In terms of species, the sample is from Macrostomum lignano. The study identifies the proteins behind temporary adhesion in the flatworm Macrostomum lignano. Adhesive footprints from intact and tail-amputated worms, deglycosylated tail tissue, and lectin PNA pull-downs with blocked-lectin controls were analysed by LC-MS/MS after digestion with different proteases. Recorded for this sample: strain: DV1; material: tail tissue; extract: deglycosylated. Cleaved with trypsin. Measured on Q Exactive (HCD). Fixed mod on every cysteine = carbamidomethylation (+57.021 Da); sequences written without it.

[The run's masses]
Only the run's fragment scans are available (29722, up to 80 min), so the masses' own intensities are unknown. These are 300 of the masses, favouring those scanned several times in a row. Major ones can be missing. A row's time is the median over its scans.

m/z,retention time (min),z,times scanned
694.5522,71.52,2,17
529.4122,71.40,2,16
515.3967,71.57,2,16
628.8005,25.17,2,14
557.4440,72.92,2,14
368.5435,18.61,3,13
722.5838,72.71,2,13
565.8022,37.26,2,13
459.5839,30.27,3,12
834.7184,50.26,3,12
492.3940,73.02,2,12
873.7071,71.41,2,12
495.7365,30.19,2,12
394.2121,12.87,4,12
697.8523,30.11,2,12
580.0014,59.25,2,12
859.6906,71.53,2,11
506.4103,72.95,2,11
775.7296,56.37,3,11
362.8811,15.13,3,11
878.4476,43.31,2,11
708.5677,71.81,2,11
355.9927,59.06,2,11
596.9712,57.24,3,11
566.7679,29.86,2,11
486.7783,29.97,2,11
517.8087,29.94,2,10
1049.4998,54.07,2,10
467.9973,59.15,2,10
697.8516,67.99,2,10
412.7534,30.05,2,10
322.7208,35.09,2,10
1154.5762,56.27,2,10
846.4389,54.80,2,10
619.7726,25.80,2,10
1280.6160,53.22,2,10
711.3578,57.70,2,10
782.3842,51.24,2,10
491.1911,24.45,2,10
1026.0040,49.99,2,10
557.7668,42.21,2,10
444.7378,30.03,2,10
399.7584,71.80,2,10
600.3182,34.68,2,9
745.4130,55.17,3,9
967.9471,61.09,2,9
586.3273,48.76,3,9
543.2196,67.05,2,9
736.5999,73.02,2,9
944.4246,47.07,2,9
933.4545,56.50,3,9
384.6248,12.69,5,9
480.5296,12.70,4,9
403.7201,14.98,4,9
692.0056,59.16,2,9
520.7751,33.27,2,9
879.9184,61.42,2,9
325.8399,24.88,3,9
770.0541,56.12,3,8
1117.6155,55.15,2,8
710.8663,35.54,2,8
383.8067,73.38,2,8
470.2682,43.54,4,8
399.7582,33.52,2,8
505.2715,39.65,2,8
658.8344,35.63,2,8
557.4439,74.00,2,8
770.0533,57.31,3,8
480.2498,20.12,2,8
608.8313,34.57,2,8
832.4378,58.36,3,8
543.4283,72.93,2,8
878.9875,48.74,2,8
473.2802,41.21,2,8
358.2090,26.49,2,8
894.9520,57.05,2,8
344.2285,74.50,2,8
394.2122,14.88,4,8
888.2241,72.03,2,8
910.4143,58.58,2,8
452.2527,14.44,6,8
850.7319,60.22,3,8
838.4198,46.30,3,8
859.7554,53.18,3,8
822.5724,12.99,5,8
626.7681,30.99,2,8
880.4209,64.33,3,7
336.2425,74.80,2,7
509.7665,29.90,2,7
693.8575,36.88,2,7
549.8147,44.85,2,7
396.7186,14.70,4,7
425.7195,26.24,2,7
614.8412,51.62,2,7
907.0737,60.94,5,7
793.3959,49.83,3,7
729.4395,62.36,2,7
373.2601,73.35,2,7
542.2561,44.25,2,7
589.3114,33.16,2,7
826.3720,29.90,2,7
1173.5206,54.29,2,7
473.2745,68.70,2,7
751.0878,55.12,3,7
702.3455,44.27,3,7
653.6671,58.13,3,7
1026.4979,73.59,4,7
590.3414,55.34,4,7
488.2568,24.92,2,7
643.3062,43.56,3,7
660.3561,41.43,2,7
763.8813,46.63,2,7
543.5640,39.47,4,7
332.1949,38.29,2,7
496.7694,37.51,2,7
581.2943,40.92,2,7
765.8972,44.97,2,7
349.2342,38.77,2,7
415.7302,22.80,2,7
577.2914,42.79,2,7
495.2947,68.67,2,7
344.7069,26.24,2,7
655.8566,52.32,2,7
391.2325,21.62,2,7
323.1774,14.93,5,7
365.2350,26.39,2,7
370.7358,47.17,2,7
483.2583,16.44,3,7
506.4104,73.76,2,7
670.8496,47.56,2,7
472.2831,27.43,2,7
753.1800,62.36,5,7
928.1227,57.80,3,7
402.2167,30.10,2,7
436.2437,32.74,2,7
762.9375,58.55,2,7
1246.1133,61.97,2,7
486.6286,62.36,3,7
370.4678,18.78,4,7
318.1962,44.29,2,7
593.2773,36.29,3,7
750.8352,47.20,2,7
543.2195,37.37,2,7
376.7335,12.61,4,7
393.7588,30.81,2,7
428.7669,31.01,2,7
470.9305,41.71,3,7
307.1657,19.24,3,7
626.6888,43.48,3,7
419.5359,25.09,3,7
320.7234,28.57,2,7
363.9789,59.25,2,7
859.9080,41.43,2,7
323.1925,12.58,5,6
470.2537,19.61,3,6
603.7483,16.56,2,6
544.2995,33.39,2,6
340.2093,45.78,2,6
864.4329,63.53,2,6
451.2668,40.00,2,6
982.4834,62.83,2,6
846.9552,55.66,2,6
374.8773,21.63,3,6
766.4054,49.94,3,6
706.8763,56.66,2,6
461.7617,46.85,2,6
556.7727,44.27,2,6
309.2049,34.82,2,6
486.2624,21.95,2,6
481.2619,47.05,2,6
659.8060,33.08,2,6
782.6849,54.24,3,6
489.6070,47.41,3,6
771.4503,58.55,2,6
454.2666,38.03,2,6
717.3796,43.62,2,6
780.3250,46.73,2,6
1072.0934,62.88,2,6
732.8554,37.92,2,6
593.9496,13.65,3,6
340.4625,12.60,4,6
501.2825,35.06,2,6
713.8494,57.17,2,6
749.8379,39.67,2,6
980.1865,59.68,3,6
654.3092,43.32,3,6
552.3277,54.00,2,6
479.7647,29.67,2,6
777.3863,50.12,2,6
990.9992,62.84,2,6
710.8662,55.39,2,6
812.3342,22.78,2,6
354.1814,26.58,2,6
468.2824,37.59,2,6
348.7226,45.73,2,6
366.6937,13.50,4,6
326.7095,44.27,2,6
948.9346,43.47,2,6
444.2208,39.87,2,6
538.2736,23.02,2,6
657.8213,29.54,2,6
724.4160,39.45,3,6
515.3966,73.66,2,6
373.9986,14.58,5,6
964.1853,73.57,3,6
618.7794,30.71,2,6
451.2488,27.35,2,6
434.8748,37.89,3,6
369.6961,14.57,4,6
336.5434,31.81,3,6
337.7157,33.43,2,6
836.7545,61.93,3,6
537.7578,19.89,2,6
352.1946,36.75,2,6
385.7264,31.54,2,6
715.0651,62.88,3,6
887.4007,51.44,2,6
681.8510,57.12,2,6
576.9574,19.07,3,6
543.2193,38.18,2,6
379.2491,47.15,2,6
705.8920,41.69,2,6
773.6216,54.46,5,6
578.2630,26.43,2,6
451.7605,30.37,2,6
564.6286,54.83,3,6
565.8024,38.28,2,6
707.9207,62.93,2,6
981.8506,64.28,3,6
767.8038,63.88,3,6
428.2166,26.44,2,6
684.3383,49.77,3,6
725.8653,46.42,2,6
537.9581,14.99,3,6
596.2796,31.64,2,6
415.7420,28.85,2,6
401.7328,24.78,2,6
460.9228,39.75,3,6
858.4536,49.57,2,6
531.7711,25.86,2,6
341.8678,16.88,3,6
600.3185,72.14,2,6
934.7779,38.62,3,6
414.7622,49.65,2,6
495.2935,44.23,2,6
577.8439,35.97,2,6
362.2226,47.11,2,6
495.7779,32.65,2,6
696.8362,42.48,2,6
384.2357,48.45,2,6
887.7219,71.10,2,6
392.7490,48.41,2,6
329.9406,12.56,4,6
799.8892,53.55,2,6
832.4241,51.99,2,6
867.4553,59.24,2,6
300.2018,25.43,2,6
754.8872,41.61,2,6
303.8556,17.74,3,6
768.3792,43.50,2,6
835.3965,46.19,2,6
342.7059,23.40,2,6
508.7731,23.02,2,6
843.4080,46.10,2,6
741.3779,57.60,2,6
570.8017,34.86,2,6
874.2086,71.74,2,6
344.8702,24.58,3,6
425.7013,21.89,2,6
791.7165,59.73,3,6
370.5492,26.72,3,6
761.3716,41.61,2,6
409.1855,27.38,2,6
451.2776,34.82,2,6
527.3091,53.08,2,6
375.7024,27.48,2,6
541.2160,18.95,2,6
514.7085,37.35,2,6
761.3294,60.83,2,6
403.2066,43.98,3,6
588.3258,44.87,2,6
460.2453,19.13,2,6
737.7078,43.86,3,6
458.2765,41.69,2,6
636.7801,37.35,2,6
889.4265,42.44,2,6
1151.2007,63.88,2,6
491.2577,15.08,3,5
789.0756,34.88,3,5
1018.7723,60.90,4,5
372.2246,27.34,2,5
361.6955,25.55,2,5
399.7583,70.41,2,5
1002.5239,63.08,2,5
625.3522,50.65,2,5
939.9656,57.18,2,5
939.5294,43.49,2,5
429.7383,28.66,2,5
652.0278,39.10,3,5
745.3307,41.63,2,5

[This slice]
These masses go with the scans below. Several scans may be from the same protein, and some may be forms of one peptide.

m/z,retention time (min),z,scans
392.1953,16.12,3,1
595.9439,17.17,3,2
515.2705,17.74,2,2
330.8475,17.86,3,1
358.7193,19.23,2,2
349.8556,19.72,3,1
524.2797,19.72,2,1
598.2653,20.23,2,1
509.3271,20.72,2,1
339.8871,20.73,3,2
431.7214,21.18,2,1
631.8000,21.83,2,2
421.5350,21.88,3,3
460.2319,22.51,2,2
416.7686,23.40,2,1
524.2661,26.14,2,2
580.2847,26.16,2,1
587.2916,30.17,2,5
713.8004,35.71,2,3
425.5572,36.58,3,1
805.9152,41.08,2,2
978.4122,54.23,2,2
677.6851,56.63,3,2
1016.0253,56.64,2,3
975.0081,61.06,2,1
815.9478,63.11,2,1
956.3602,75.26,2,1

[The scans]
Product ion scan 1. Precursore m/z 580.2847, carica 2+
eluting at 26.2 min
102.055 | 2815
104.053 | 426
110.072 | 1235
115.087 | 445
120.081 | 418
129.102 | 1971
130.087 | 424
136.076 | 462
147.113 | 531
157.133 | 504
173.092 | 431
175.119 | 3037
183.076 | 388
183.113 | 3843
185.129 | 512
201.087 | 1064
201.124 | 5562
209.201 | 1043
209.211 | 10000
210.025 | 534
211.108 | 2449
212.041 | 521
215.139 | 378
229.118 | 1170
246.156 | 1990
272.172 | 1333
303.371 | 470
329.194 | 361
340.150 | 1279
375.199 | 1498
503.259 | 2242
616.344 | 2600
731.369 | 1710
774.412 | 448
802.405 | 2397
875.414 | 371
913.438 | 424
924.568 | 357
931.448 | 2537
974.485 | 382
Peaks accounted for: 201.12 is a2, 175.12 is y1, 102.06 is a1, 616.34 is y5, 931.45 is y8, 211.11 is b2-H2O, 802.41 is y7, 503.26 is y4, 246.16 is y2, 731.37 is y6, 375.20 is y3, 340.15 is b3-H2O, 229.12 is b2, 201.09 is internal EA, 173.09 is internal EA-CO, 913.44 is y8-H2O, 183.08 is internal EA-H2O
Potential peptides:
* EVEADLQEAR, very high

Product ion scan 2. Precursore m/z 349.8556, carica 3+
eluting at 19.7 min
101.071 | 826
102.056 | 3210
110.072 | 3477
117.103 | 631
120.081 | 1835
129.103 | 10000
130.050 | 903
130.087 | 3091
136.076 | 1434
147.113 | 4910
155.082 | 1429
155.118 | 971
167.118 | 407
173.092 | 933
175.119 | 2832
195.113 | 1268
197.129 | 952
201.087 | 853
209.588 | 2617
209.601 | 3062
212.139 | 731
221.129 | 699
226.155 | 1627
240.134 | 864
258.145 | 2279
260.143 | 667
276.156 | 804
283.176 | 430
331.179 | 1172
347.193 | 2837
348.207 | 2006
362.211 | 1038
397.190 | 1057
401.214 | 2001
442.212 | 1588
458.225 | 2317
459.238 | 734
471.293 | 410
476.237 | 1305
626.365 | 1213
Peaks accounted for: 129.10 is y1-H2O, 147.11 is y1, 102.06 is immonium E, 130.09 is y1-NH3, 347.19 is y3, 458.23 is y4-H2O, 258.15 is y2-H2O, 442.21 is b4-NH3, 476.24 is y4, 331.18 is b3, 101.07 is immonium Q, 276.16 is y2, 459.24 is b4, 260.14 is b2
Potential peptides:
* KMAQLEAEK, very high

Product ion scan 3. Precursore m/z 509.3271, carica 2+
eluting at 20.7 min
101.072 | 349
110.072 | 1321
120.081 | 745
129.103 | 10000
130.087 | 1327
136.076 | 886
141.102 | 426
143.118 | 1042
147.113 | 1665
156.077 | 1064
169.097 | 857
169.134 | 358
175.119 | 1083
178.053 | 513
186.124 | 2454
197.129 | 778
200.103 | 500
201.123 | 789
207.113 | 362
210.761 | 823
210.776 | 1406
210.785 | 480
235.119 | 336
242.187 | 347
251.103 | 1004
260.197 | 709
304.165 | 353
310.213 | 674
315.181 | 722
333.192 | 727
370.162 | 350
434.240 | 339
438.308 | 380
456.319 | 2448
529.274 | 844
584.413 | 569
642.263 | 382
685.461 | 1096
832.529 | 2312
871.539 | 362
Peaks accounted for: 129.10 is y1-H2O, 186.12 is b2, 456.32 is y4, 832.53 is y7, 147.11 is y1, 130.09 is y1-NH3, 685.46 is y6, 169.10 is b2-NH3, 120.08 is immonium F, 333.19 is b3, 315.18 is b3-H2O, 260.20 is y2, 310.21 is internal PVL, 584.41 is y5, 438.31 is y4-H2O, 871.54 is b8, 242.19 is y2-H2O, 434.24 is b4
Potential peptides:
* GKFTKPVLK, very high

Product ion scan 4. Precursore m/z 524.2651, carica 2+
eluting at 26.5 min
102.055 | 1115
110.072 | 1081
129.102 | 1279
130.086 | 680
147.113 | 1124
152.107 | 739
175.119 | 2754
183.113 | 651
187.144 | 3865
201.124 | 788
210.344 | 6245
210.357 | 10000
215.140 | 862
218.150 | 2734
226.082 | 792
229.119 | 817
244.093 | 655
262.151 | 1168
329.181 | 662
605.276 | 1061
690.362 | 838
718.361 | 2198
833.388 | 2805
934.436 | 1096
Peaks accounted for: 187.14 is a2, 833.39 is y7, 218.15 is y2, 718.36 is y6, 129.10 is y1-H2O, 147.11 is y1, 102.06 is immonium E, 934.44 is y8, 605.28 is y5, 215.14 is b2, 201.12 is y2-NH3, 130.09 is y1-NH3, 329.18 is y3-H2O
Potential peptides:
* LTDLEEEAK, very high

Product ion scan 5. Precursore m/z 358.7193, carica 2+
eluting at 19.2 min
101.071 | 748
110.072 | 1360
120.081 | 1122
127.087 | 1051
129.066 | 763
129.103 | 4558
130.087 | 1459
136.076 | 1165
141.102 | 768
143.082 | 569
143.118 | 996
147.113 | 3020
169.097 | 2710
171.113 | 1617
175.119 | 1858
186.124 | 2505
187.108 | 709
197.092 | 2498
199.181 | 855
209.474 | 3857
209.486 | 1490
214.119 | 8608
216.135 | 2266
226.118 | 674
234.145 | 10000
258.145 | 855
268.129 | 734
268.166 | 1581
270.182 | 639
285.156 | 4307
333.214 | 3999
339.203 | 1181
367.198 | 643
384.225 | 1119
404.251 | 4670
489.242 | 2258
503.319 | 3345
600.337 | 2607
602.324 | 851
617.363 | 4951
Peaks accounted for: 234.15 is y2, 214.12 is b2, 617.36 is y6, 129.10 is y1-H2O, 285.16 is b3, 333.21 is y3, 503.32 is y5, 147.11 is y1, 169.10 is internal VS-H2O, 600.34 is y6-NH3, 186.12 is a2, 197.09 is b2-NH3, 216.14 is y2-H2O, 171.11 is internal AV, 130.09 is y1-NH3, 384.23 is b4, 143.12 is internal AV-CO, 268.13 is b3-NH3, 187.11 is internal VS, 367.20 is b4-NH3, 270.18 is internal AVV
Potential peptides:
* VNAVVSK, moderate
* VNVAVSK, very low
Different peptides fit this precursor.

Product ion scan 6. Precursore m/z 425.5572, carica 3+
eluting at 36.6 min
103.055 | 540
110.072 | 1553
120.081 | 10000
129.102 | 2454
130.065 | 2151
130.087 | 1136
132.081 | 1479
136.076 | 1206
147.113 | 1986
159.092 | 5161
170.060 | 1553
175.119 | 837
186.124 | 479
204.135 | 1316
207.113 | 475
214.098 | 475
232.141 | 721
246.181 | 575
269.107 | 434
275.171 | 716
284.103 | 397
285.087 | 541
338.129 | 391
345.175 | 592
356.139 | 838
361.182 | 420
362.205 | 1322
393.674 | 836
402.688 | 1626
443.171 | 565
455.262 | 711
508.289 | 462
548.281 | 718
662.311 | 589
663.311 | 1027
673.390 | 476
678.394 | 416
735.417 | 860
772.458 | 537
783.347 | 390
Peaks accounted for: 120.08 is immonium F, 129.10 is y1-H2O, 147.11 is y1, 110.07 is immonium H, 130.09 is y1-NH3, 356.14 is internal SMH, 455.26 is y8++, 246.18 is y2, 772.46 is y7, 673.39 is y6, 207.11 is a2, 338.13 is internal SMH-H2O
Potential peptides:
* FSMHVVDNVVK, very high
Apparently also in the isolation window: WDWSAGK, 2+, precursor 425.20. Ions: 204.14 is y2, 275.17 is y3, 362.21 is y4, 548.28 is y5, 663.31 is y6

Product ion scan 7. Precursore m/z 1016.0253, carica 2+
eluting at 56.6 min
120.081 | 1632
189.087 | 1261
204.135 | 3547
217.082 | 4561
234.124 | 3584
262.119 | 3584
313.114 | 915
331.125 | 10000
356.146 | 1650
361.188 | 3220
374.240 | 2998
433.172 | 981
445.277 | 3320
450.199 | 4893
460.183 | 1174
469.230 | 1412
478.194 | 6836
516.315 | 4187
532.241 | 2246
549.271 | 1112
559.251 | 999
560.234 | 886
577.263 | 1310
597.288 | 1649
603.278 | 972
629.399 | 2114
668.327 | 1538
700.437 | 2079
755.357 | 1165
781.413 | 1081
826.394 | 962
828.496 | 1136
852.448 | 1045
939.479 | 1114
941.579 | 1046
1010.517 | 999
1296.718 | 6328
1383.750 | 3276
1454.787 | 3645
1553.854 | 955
Peaks accounted for: 331.13 is b3, 478.19 is b4, 1296.72 is y13, 450.20 is a4, 217.08 is b2, 516.32 is y6, 1454.79 is y15, 234.12 is internal NF-CO, 262.12 is internal NF, 204.14 is y2, 445.28 is y5, 1383.75 is y14, 361.19 is internal NFV, 374.24 is y4, 629.40 is y7, 700.44 is y8, 356.15 is internal PEE, 597.29 is internal PEELQ, 120.08 is immonium F, 668.33 is internal PEELQA, 469.23 is internal PEEL, 577.26 is b5, 189.09 is a2, 460.18 is b4-H2O, 828.50 is y9, 549.27 is a5, 941.58 is y10, 559.25 is b5-H2O, 1553.85 is y16, 313.11 is b3-H2O, 560.23 is b5-NH3
Potential peptides:
* SENFVASPEELQALAAGIGK, very high

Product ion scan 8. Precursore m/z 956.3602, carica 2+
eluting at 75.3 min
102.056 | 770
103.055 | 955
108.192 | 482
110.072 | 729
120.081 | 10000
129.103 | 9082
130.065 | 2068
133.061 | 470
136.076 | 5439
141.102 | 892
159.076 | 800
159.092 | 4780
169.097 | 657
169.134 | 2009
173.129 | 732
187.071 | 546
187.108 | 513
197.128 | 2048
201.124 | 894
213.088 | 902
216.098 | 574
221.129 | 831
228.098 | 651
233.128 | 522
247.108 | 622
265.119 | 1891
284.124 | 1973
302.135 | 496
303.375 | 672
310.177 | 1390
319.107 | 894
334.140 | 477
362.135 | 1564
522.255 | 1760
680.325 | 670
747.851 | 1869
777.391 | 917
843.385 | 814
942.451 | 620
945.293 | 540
Peaks accounted for: nothing assigned
Potential peptides: no confident match

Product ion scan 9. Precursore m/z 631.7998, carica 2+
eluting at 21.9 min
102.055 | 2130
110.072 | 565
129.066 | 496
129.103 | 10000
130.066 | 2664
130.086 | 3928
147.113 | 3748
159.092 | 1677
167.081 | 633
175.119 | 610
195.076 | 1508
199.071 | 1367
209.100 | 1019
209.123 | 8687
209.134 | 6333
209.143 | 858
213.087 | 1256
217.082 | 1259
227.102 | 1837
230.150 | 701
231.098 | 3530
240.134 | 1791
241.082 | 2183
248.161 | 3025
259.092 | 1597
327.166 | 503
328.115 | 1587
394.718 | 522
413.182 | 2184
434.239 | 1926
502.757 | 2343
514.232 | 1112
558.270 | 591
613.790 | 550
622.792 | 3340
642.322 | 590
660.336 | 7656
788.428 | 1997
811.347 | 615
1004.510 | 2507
Peaks accounted for: 129.10 is y1-H2O, 660.34 is y5, 130.09 is y1-NH3, 147.11 is y1, 231.10 is a2, 622.79 is p-H2O++, 248.16 is y2, 1004.51 is y8, 502.76 is y8++, 413.18 is internal PEW, 241.08 is b2-H2O, 102.06 is a1, 788.43 is y6, 434.24 is y3, 227.10 is internal PE, 159.09 is immonium W, 259.09 is b2, 328.12 is b3-H2O, 199.07 is internal ES-H2O, 217.08 is internal ES, 514.23 is internal PEWT, 230.15 is y2-H2O, 811.35 is b7-H2O, 558.27 is y9-H2O++, 642.32 is y5-H2O, 394.72 is y6++
Potential peptides:
* EESEKPEWTK, very high

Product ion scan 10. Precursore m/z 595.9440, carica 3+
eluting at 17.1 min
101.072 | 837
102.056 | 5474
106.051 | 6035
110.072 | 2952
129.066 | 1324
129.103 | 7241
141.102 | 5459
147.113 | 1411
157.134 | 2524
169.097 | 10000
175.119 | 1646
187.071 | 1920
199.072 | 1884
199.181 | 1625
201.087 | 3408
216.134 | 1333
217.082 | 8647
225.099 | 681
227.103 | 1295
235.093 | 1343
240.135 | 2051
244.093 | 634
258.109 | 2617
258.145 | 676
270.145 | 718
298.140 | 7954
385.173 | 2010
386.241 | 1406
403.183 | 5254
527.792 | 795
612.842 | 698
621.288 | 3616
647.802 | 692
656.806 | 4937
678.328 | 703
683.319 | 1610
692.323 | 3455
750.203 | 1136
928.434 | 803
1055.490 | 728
Peaks accounted for: 217.08 is y2-H2O, 298.14 is internal PAE, 106.05 is y1, 102.06 is immonium E, 403.18 is y4, 656.81 is b13++, 621.29 is b12++, 692.32 is b14++, 258.11 is internal GEA, 240.14 is b2-H2O, 385.17 is y4-H2O, 683.32 is b14-H2O++, 386.24 is b3, 235.09 is y2, 1055.49 is b10, 647.80 is b13-H2O++, 258.15 is b2, 244.09 is internal EGG
Potential peptides:
* KEKPEEGGEAGEAAPAES, high

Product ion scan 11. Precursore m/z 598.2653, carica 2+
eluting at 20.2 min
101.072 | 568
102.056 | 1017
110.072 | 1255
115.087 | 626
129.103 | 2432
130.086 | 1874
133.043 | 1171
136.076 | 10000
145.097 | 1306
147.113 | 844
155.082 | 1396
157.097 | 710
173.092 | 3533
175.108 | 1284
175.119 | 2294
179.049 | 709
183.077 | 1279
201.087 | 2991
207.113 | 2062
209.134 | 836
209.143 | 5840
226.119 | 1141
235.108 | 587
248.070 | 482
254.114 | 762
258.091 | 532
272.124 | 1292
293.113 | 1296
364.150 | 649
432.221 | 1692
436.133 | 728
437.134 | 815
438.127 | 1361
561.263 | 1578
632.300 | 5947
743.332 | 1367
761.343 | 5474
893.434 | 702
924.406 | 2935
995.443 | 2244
Peaks accounted for: 136.08 is immonium Y, 632.30 is y5, 761.34 is y6, 173.09 is a2, 201.09 is b2, 924.41 is y7, 175.12 is y1, 995.44 is y8, 207.11 is internal AY-CO, 432.22 is y3, 561.26 is y4, 743.33 is y6-H2O, 293.11 is internal YE, 272.12 is b3, 183.08 is b2-H2O, 102.06 is a1, 254.11 is b3-H2O, 364.15 is internal AYE, 235.11 is internal AY, 101.07 is immonium Q
Potential peptides:
* EAAYEAEQER, very high

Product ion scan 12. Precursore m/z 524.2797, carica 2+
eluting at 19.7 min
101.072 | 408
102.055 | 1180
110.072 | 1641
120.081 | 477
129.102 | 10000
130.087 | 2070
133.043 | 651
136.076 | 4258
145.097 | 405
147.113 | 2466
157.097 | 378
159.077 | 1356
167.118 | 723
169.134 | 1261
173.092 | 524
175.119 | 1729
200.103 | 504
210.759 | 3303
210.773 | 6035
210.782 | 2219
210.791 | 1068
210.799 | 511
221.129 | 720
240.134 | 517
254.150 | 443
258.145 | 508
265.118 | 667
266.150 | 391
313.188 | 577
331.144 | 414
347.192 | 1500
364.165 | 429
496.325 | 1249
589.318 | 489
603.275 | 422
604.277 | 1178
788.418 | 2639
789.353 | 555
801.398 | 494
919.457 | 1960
Peaks accounted for: 129.10 is y1-H2O, 788.42 is y7, 147.11 is y1, 130.09 is y1-NH3, 919.46 is y8, 347.19 is y3, 102.06 is immonium E, 258.15 is y2-H2O, 589.32 is y5, 101.07 is immonium Q
Potential peptides:
* KMAQLEAEK, very high

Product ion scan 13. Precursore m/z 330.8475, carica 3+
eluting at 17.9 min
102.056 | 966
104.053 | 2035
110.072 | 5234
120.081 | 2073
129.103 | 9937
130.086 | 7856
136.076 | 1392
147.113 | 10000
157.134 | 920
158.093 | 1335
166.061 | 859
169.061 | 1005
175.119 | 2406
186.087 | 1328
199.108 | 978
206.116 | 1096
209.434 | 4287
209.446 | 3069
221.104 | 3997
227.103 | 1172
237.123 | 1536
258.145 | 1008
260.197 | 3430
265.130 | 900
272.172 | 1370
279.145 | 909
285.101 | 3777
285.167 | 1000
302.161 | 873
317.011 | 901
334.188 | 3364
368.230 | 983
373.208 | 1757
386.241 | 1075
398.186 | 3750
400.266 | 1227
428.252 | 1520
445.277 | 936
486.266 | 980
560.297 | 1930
Peaks accounted for: 147.11 is y1, 129.10 is y1-H2O, 130.09 is y1-NH3, 104.05 is immonium M, 373.21 is y3, 386.24 is b4, 258.15 is y2-H2O, 368.23 is b4-H2O, 102.06 is immonium E
Potential peptides:
* KGVTMTPEK, low

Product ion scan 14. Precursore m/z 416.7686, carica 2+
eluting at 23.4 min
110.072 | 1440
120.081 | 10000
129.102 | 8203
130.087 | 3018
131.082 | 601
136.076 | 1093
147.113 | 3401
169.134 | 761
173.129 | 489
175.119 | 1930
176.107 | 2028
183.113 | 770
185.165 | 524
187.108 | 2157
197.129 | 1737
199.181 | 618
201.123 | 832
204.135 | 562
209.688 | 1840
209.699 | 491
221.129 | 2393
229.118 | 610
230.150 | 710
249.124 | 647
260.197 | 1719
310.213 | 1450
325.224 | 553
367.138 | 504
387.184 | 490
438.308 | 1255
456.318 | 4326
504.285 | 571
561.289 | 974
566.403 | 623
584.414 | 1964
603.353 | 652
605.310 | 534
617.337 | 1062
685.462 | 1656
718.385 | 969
Compared with scan 3, this peptide measures about 185.12 Da lighter. The peaks in common include that scan's y1, y2, y4, y5 and y6. Shifted by that mass: that scan's b4 to 249.12 (b2 here).
Peaks accounted for: 120.08 is immonium F, 129.10 is y1-H2O, 456.32 is y4, 147.11 is y1, 130.09 is y1-NH3, 221.13 is a2, 584.41 is y5, 197.13 is internal PV, 260.20 is y2, 685.46 is y6, 310.21 is internal PVL, 438.31 is y4-H2O, 169.13 is internal PV-CO, 230.15 is internal TK, 249.12 is b2, 325.22 is internal KPV
Potential peptides:
* FTKPVLK, very high

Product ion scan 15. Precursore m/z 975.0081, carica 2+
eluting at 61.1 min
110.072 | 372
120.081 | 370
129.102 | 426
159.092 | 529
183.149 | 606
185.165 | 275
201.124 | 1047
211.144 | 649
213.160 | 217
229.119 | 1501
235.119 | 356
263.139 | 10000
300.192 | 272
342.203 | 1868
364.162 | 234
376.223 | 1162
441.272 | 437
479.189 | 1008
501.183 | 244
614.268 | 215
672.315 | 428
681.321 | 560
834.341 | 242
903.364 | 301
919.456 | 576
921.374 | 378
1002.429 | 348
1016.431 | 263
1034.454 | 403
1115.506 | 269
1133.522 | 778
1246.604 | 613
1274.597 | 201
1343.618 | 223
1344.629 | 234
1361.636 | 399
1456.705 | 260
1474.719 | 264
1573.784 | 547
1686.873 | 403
Peaks accounted for: 263.14 is y2, 342.20 is b3, 229.12 is b2, 376.22 is y3, 201.12 is a2, 479.19 is internal PHED, 211.14 is internal LP, 1246.60 is a12, 183.15 is internal LP-CO, 919.46 is b8, 681.32 is b13++, 1573.78 is b15, 441.27 is b4, 672.32 is b13-H2O++, 1686.87 is b16, 1361.64 is b13, 110.07 is immonium H, 120.08 is immonium F, 235.12 is internal PH, 185.17 is internal IV-CO, 300.19 is internal SLV, 1474.72 is b14, 1456.71 is b14-H2O, 1344.63 is b13-H2O M+1, 364.16 is internal PHE, 1343.62 is b13-H2O, 213.16 is internal IV, 1274.60 is b12
Potential peptides:
* DLIVPHEDPSGNSLVLPF, very high

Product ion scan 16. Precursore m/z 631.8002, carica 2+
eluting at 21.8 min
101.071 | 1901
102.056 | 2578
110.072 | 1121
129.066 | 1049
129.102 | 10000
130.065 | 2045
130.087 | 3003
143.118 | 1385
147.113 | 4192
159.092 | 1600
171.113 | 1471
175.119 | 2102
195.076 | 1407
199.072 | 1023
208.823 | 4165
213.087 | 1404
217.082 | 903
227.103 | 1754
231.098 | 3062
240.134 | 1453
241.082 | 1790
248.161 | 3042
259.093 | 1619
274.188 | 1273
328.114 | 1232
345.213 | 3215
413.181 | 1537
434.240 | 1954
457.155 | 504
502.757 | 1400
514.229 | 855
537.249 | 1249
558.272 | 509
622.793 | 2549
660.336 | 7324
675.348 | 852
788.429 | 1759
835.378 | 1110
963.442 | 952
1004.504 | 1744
Same precursor as scan 9 and at about the same time. Shared peaks include that scan's b2, y1, y2, y3, y5, y6, y8 and y8++.
Peaks accounted for: 129.10 is y1-H2O, 660.34 is y5, 147.11 is y1, 231.10 is a2, 248.16 is y2, 130.09 is y1-NH3, 102.06 is a1, 622.79 is p-H2O++, 434.24 is y3, 241.08 is b2-H2O, 788.43 is y6, 227.10 is internal PE, 1004.50 is y8, 259.09 is b2, 159.09 is immonium W, 413.18 is internal PEW, 502.76 is y8++, 328.11 is b3-H2O, 199.07 is internal ES-H2O, 217.08 is internal ES, 514.23 is internal PEWT, 558.27 is y9-H2O++, 457.16 is b4-H2O
Potential peptides:
* EESEKPEWTK, very high

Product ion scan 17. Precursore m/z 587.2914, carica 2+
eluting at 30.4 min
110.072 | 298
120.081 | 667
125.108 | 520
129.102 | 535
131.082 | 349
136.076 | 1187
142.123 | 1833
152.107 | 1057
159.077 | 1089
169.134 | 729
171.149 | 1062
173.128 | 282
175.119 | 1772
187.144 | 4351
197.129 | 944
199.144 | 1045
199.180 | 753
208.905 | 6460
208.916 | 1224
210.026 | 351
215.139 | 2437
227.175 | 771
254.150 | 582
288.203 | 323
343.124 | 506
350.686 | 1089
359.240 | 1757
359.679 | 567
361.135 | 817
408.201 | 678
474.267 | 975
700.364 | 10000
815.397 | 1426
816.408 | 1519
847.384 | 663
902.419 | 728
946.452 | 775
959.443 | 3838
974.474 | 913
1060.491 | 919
Peaks accounted for: 700.36 is y6, 187.14 is a2, 959.44 is y9, 215.14 is b2, 175.12 is y1, 359.24 is y3, 815.40 is y7, 159.08 is internal TG, 350.69 is y6++, 474.27 is y4, 197.13 is b2-H2O, 1060.49 is y10, 361.14 is internal TGSD, 902.42 is y8, 408.20 is y7++, 254.15 is b3-H2O, 131.08 is internal TG-CO, 288.20 is y2
Potential peptides:
* LTGSDPEDALR, very high

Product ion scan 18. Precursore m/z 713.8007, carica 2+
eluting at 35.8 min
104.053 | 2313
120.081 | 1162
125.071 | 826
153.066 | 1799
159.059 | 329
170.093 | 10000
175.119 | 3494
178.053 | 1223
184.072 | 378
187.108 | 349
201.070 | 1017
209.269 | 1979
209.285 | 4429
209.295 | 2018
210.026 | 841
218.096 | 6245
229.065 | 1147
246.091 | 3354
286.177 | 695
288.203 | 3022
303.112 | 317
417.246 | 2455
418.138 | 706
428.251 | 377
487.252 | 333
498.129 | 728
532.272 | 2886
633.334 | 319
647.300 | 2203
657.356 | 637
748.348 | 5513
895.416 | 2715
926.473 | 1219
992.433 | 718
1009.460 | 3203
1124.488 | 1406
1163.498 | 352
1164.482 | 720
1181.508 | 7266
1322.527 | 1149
Peaks accounted for: 1181.51 is y10, 218.10 is a2, 748.35 is y6, 175.12 is y1, 246.09 is b2, 1009.46 is y8, 288.20 is y2, 532.27 is y4, 895.42 is y7, 417.25 is y3, 104.05 is immonium M, 647.30 is y5, 1124.49 is y9, 120.08 is immonium F, 229.07 is b2-NH3, 1164.48 is y10-NH3, 992.43 is y8-NH3, 418.14 is b4, 1163.50 is y10-H2O, 303.11 is b3
Potential peptides:
* NMGDNFTDDEIR, very high

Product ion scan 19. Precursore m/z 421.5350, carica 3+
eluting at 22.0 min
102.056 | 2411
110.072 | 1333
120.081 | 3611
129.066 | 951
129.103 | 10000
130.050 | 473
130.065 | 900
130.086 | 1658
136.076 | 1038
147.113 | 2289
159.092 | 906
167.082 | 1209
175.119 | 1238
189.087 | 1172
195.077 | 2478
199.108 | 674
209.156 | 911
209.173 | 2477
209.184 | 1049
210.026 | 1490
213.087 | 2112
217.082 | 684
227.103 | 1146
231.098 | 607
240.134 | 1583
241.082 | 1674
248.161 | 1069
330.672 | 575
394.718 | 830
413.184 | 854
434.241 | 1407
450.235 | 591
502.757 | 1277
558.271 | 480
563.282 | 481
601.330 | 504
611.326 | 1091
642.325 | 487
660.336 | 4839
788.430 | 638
The same neutral mass as scan 9, at another charge and at about the same time. Shared peaks include scan 9's y1, y2, y3, y5, y6, y6++ and y8++.
Peaks accounted for: 129.10 is y1-H2O, 660.34 is y5, 102.06 is a1, 147.11 is y1, 241.08 is b2-H2O, 130.09 is y1-NH3, 434.24 is y3, 502.76 is y8++, 248.16 is y2, 159.09 is immonium W, 413.18 is internal PEW, 394.72 is y6++, 788.43 is y6, 231.10 is a2, 450.24 is y7-H2O++, 330.67 is y5++, 642.33 is y5-H2O, 563.28 is y4, 558.27 is y9-H2O++
Potential peptides:
* EESEKPEWTK, very high

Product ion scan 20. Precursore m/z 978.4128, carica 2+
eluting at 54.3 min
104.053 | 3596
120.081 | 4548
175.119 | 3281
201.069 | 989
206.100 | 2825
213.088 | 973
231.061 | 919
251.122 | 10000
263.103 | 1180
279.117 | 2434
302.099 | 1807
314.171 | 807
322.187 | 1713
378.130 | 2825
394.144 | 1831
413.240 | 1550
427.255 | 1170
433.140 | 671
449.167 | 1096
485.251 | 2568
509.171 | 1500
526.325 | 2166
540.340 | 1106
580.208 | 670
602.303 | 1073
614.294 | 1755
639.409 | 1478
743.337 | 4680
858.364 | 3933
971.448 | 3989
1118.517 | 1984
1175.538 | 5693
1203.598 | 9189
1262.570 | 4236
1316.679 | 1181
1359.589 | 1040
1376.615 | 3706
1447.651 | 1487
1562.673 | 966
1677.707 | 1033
Peaks accounted for: 251.12 is a2, 1175.54 is y9, 743.34 is y5, 120.08 is immonium F, 1262.57 is y10, 971.45 is y7, 858.36 is y6, 1376.62 is y11, 104.05 is immonium M, 175.12 is y1, 378.13 is internal FDD, 485.25 is y3, 279.12 is b2, 1118.52 is y8, 394.14 is b3, 302.10 is internal DDA, 614.29 is y4, 322.19 is y2, 509.17 is b4, 1447.65 is y12, 263.10 is internal FD, 449.17 is internal FDDA, 1359.59 is y11-NH3, 1677.71 is y14, 1562.67 is y13, 231.06 is internal DD, 580.21 is b5
Potential peptides:
* MFDDANSGFLDEEYFR, very high

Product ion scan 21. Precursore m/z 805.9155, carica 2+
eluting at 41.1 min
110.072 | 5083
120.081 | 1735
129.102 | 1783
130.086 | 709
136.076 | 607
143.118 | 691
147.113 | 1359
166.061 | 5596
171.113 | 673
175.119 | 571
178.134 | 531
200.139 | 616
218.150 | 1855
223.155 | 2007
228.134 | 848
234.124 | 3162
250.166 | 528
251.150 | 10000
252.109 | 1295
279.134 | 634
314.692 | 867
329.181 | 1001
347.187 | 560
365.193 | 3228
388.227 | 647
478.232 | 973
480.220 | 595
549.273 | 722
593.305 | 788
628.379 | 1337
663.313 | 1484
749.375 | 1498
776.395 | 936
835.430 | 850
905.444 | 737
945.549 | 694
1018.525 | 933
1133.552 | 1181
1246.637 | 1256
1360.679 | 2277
Peaks accounted for: 251.15 is b2, 110.07 is immonium H, 365.19 is b3, 1360.68 is y12, 223.16 is a2, 218.15 is y2, 129.10 is y1-H2O, 749.38 is y13++, 663.31 is y6, 147.11 is y1, 252.11 is internal HN, 1246.64 is y11, 1133.55 is y10, 329.18 is y3-H2O, 478.23 is y4, 776.40 is y7, 1018.53 is y9, 835.43 is b7, 228.13 is internal NL, 593.31 is b5, 905.44 is y8, 549.27 is y5, 130.09 is y1-NH3, 200.14 is y2-H2O, 480.22 is internal HNLD
Potential peptides:
* IHNLDLEINAMEAK, very high

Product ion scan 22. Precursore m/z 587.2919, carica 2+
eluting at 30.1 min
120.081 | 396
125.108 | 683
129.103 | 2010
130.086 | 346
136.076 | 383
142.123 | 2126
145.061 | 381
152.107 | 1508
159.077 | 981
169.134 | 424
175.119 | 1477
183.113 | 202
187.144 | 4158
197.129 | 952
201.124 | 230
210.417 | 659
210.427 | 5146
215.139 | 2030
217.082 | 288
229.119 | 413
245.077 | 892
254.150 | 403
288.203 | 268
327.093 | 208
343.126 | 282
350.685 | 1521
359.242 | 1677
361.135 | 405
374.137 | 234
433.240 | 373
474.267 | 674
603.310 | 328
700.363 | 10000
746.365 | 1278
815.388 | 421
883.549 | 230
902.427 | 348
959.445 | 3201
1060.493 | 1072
The same precursor as scan 17 and at about the same time. Recurring here: scan 17's y3, y4, y6, y6++, y7, y8, y9 and y10.
Peaks accounted for: 700.36 is y6, 187.14 is a2, 959.45 is y9, 215.14 is b2, 359.24 is y3, 350.69 is y6++, 175.12 is y1, 1060.49 is y10, 159.08 is internal TG, 197.13 is b2-H2O, 245.08 is internal ED, 474.27 is y4, 815.39 is y7, 361.14 is internal TGSD, 254.15 is b3-H2O, 145.06 is internal GS, 902.43 is y8, 603.31 is y5, 217.08 is internal ED-CO, 288.20 is y2
Potential peptides:
* LTGSDPEDALR, very high

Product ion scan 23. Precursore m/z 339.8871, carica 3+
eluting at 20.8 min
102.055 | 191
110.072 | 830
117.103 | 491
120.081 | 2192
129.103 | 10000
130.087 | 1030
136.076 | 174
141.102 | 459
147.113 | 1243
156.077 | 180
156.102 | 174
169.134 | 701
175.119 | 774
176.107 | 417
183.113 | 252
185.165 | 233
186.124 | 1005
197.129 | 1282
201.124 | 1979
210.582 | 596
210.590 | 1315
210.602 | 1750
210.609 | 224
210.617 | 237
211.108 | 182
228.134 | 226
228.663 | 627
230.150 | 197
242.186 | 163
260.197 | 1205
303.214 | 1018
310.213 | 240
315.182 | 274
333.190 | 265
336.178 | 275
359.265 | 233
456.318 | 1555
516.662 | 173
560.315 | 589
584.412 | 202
Same neutral mass as scan 3, at another charge and at about the same time. Shared peaks include scan 3's b2, b3, y1, y2, y4 and y5.
Peaks accounted for: 129.10 is y1-H2O, 120.08 is immonium F, 456.32 is y4, 147.11 is y1, 260.20 is y2, 130.09 is y1-NH3, 186.12 is b2, 228.66 is y4++, 315.18 is b3-H2O, 333.19 is b3, 310.21 is internal PVL, 359.27 is y3, 584.41 is y5, 242.19 is y2-H2O
Potential peptides:
* GKFTKPVLK, very high

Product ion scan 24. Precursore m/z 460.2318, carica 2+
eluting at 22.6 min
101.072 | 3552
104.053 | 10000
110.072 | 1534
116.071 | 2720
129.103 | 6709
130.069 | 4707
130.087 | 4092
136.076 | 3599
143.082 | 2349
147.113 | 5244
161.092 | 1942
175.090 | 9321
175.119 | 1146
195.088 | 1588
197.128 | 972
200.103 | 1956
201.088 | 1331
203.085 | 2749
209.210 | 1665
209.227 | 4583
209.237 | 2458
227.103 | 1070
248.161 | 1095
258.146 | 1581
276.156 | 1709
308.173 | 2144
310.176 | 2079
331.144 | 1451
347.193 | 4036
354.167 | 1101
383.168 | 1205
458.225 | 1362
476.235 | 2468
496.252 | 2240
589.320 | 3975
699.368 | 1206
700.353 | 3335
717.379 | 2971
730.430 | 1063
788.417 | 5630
Compared with scan 12, the neutral mass is about 128.10 Da lighter. The peaks in common include scan 12's y1, y3, y5 and y7.
Peaks accounted for: 104.05 is immonium M, 175.09 is a2, 129.10 is y1-H2O, 788.42 is y7, 147.11 is y1, 130.09 is y1-NH3, 347.19 is y3, 589.32 is y5, 101.07 is immonium Q, 700.35 is y6-NH3, 717.38 is y6, 203.09 is b2, 476.24 is y4, 200.10 is internal AQ, 276.16 is y2, 258.15 is y2-H2O, 331.14 is b3, 458.23 is y4-H2O, 201.09 is internal EA, 699.37 is y6-H2O
Potential peptides:
* MAQLEAEK, very high

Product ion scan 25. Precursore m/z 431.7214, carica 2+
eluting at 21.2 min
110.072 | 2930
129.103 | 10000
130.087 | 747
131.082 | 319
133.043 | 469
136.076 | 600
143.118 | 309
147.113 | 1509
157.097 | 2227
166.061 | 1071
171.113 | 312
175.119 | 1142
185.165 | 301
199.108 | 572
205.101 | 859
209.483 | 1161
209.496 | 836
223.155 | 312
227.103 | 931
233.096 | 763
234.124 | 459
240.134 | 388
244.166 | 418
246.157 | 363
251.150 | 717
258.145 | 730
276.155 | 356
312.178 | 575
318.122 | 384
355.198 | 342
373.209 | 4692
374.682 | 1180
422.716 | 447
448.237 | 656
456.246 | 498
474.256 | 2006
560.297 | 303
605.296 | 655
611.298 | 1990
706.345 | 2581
Peaks accounted for: 129.10 is a2, 373.21 is y3, 706.35 is y6, 157.10 is b2, 474.26 is y4, 147.11 is y1, 227.10 is internal PE, 205.10 is internal TM-CO, 233.10 is internal TM, 130.09 is y1-NH3, 258.15 is b3, 605.30 is y5, 199.11 is internal TP, 456.25 is y4-H2O, 422.72 is p-H2O++, 240.13 is b3-H2O, 276.16 is y2, 355.20 is y3-H2O, 171.11 is internal TP-CO
Potential peptides:
* GVTMTPEK, very high

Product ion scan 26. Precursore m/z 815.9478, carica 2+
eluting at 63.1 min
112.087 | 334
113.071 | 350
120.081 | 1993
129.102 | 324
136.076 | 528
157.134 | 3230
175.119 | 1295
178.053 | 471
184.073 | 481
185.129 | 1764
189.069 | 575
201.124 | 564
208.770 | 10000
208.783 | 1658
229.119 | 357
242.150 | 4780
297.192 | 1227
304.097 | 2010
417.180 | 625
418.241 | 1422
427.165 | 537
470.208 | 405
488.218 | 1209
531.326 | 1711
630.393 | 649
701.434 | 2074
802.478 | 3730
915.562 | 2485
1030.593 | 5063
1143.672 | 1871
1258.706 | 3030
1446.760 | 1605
Peaks accounted for: 1030.59 is y10, 242.15 is b3, 802.48 is y8, 157.13 is a2, 1258.71 is y12, 915.56 is y9, 701.43 is y7, 304.10 is internal GMD, 1143.67 is y11, 185.13 is b2, 531.33 is y5, 1446.76 is y14, 418.24 is y4, 175.12 is y1, 488.22 is b5, 630.39 is y6, 417.18 is internal LGMD, 189.07 is internal GM, 201.12 is internal DI-CO, 470.21 is b5-H2O, 229.12 is internal DI, 112.09 is immonium R-NH3
Potential peptides:
* ALGMDIDLTAVLGSVR, very high

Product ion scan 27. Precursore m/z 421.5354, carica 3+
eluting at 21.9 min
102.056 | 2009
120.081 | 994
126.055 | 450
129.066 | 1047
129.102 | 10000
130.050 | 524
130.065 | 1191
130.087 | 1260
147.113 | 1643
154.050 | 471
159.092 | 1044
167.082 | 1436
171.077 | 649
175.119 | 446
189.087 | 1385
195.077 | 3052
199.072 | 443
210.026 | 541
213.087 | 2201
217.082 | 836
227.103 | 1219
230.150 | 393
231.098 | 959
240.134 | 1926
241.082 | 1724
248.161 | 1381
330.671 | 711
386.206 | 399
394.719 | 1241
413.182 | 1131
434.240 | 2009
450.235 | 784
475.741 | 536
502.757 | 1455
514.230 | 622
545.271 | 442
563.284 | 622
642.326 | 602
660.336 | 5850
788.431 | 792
The same neutral mass as scan 9, in a different charge state and at about the same time. The peaks in common include scan 9's y1, y2, y3, y5, y6, y6++ and y8++.
Peaks accounted for: 129.10 is y1-H2O, 660.34 is y5, 102.06 is a1, 434.24 is y3, 241.08 is b2-H2O, 147.11 is y1, 502.76 is y8++, 189.09 is internal ES-CO, 248.16 is y2, 130.09 is y1-NH3, 394.72 is y6++, 227.10 is internal PE, 413.18 is internal PEW, 159.09 is immonium W, 231.10 is a2, 217.08 is internal ES, 788.43 is y6, 450.24 is y7-H2O++, 330.67 is y5++, 514.23 is internal PEWT, 563.28 is y4, 642.33 is y5-H2O, 199.07 is internal ES-H2O, 545.27 is y4-H2O, 386.21 is y6-NH3++, 230.15 is y2-H2O
Potential peptides:
* EESEKPEWTK, very high

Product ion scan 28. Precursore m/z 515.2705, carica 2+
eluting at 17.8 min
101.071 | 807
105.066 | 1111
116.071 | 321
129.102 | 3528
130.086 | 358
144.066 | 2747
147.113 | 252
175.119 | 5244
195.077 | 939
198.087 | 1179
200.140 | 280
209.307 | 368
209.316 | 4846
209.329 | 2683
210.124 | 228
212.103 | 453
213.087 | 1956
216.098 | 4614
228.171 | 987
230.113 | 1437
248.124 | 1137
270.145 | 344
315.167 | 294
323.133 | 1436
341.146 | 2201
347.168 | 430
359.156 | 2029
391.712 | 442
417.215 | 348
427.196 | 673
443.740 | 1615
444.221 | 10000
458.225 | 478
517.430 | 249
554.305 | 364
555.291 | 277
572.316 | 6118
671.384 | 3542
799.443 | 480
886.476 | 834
Peaks accounted for: 444.22 is y4, 572.32 is y5, 175.12 is y1, 216.10 is internal SQ, 671.38 is y6, 144.07 is b1, 341.15 is b3-H2O, 359.16 is b3, 213.09 is b2-H2O, 443.74 is y8++, 198.09 is internal SQ-H2O, 228.17 is internal VK, 886.48 is y8, 101.07 is immonium Q, 427.20 is y4-NH3, 799.44 is y7, 458.23 is b4, 391.71 is y7-NH3++, 347.17 is y3, 554.31 is y5-H2O, 116.07 is a1, 315.17 is internal SQV, 555.29 is y5-NH3
Potential peptides:
* [Acetyl]-TSQVKPGDR, very high

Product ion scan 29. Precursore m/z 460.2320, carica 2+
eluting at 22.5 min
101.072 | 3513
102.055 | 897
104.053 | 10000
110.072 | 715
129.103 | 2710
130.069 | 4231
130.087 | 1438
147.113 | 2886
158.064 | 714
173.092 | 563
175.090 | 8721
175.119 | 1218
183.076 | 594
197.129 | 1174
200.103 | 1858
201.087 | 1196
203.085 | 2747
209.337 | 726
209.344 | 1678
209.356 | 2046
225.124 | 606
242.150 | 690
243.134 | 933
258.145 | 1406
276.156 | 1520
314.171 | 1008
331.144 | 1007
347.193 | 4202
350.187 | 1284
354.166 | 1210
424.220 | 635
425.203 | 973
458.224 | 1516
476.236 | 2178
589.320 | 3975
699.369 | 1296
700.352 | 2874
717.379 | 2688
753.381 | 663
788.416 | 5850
The same precursor as scan 24 and at about the same time. Shared peaks include that scan's b3, y1, y2, y3, y4, y5, y6 and y7.
Peaks accounted for: 104.05 is immonium M, 175.09 is a2, 788.42 is y7, 347.19 is y3, 589.32 is y5, 101.07 is immonium Q, 147.11 is y1, 700.35 is y6-NH3, 203.09 is b2, 129.10 is y1-H2O, 717.38 is y6, 476.24 is y4, 200.10 is internal AQ, 276.16 is y2, 458.22 is y4-H2O, 130.09 is y1-NH3, 258.15 is y2-H2O, 699.37 is y6-H2O, 350.19 is y6-H2O++, 201.09 is internal EA, 314.17 is internal LEA, 331.14 is b3, 243.13 is internal LE, 102.06 is immonium E, 242.15 is internal QL, 225.12 is internal LE-H2O, 183.08 is internal EA-H2O, 173.09 is internal EA-CO
Potential peptides:
* MAQLEAEK, very high

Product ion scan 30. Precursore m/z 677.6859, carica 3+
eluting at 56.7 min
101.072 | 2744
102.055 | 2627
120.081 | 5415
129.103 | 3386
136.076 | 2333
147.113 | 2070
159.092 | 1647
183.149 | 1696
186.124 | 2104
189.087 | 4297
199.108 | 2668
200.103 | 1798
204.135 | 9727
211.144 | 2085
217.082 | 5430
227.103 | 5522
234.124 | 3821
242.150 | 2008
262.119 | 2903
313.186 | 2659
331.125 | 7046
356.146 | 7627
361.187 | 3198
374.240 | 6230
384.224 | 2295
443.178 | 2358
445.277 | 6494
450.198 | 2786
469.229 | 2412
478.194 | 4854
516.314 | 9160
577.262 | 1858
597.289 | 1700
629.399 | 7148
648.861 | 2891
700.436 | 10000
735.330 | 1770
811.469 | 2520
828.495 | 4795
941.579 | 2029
Same neutral mass as scan 7, in a different charge state and at about the same time. Shared peaks include that scan's y2, y4, y5, y6, y7, y8, y9 and y10.
Peaks accounted for: 700.44 is y8, 204.14 is y2, 516.31 is y6, 356.15 is internal PEE, 629.40 is y7, 331.13 is b3, 445.28 is y5, 374.24 is y4, 227.10 is internal PE, 217.08 is b2, 120.08 is immonium F, 478.19 is b4, 828.50 is y9, 189.09 is a2, 234.12 is internal NF-CO, 129.10 is y1-H2O, 361.19 is internal NFV, 262.12 is internal NF, 648.86 is y13++, 450.20 is a4, 101.07 is immonium Q, 199.11 is internal PE-CO, 313.19 is internal LQA, 102.06 is immonium E, 811.47 is y9-NH3, 469.23 is internal PEEL, 443.18 is internal SPEE, 384.22 is internal QALA, 186.12 is y2-H2O, 147.11 is y1, 941.58 is y10, 242.15 is internal LQ, 577.26 is b5, 200.10 is internal QA, 735.33 is b7, 597.29 is internal PEELQ
Potential peptides:
* SENFVASPEELQALAAGIGK, very high

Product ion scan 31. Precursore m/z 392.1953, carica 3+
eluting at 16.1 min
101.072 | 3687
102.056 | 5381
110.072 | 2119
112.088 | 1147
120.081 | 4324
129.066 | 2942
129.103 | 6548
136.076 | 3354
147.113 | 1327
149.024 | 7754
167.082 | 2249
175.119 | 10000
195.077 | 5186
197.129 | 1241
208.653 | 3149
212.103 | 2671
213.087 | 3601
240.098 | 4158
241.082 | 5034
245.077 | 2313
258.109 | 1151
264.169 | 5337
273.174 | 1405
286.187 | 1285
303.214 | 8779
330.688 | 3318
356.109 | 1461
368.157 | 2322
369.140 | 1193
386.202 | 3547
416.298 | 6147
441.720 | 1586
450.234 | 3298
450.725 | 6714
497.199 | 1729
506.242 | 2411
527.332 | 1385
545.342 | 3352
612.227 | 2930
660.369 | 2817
Peaks accounted for: 175.12 is y1, 303.21 is y2, 450.73 is y7-NH3++, 416.30 is y3, 102.06 is immonium E, 264.17 is y4-H2O++, 241.08 is b2-NH3, 240.10 is b2-H2O, 101.07 is a1, 386.20 is y6-H2O++, 545.34 is y4, 330.69 is y5++, 450.23 is y7-H2O++, 208.65 is y3++, 612.23 is b5-H2O, 660.37 is y5, 368.16 is b3-H2O, 245.08 is internal ED, 497.20 is b4-H2O, 273.17 is y4++, 527.33 is y4-H2O, 286.19 is y2-NH3, 369.14 is b3-NH3, 258.11 is b2, 112.09 is immonium R-NH3
Potential peptides:
* QEQEDEIKR, very high

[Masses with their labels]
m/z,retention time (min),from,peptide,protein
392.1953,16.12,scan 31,QEQEDEIKR,Cilia- and flagella-associated protein 45 (A0A1I8GY58)
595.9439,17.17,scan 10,KEKPEEGGEAGEAAPAES,Troponin I (A0A1I8G0Y2)
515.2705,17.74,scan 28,[Acetyl]-TSQVKPGDR,Peroxiredoxin-5 (A0A267ENN1)
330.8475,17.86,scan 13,KGVTMTPEK (uncertain),"Troponin I (A0A1I8G0Y2), if the peptide is right"
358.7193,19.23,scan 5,VNAVVSK (uncertain),-
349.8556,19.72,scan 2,KMAQLEAEK,Troponin I (A0A1I8G0Y2)
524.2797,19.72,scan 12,KMAQLEAEK,Troponin I (A0A1I8G0Y2)
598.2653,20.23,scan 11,EAAYEAEQER,Cilia- and flagella-associated protein 45 (A0A1I8GY58)
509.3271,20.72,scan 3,GKFTKPVLK,Troponin I (A0A1I8G0Y2)
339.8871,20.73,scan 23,GKFTKPVLK,Troponin I (A0A1I8G0Y2)
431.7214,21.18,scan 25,GVTMTPEK,Troponin I (A0A1I8G0Y2)
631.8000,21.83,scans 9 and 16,EESEKPEWTK,Troponin I (A0A1I8G0Y2)
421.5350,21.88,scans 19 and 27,EESEKPEWTK,Troponin I (A0A1I8G0Y2)
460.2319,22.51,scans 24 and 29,MAQLEAEK,Troponin I (A0A1I8G0Y2)
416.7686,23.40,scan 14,FTKPVLK,Troponin I (A0A1I8G0Y2)
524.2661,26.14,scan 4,LTDLEEEAK,Cilia- and flagella-associated protein 45 (A0A1I8GY58)
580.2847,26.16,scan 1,EVEADLQEAR,Cilia- and flagella-associated protein 45 (A0A1I8GY58)
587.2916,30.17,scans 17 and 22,LTGSDPEDALR,Uncharacterized protein (A0A267DI56)
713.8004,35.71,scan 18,NMGDNFTDDEIR,Uncharacterized protein (A0A267DI56)
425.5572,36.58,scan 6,FSMHVVDNVVK,Peroxiredoxin-5 (A0A267ENN1)
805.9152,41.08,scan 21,IHNLDLEINAMEAK,Troponin I (A0A1I8G0Y2)
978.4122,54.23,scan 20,MFDDANSGFLDEEYFR,Uncharacterized protein (A0A267DI56)
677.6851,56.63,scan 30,SENFVASPEELQALAAGIGK,Profilin (A0A267E4Y7)
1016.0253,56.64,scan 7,SENFVASPEELQALAAGIGK,Profilin (A0A267E4Y7)
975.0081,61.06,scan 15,DLIVPHEDPSGNSLVLPF,Cilia- and flagella-associated protein 45 (A0A1I8GY58)
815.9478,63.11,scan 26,ALGMDIDLTAVLGSVR,Peroxiredoxin-5 (A0A267ENN1)
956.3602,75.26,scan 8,unlabelled,-

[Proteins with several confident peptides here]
- Scans 1, 4, 11, 15 and 31: 5 peptides of Cilia- and flagella-associated protein 45 (A0A1I8GY58). These scans cover residues 129-146, 243-251, 266-274, 432-441 and 496-505 of its 631 residues.
- Scans 2, 3, 9, 10, 12, 14, 16, 19, 21, 23, 24, 25, 27 and 29: 8 peptides of Troponin I (A0A1I8G0Y2). These scans cover residues 140-147, 205-213, 220-233, 239-247, 383-392 and 395-412 of its 412 residues. Scan 13 may belong here too.
- Scans 6, 26 and 28: 3 peptides of Peroxiredoxin-5 (BOX15_Mlig027529g2, A0A267ENN1). These scans cover residues 4-12, 111-126 and 130-140 of its 163 residues.
- Scans 17, 18, 20 and 22: 3 peptides of Uncharacterized protein (BOX15_Mlig010589g1, A0A267DI56). These scans cover residues 92-102, 107-122 and 127-138 of its 167 residues.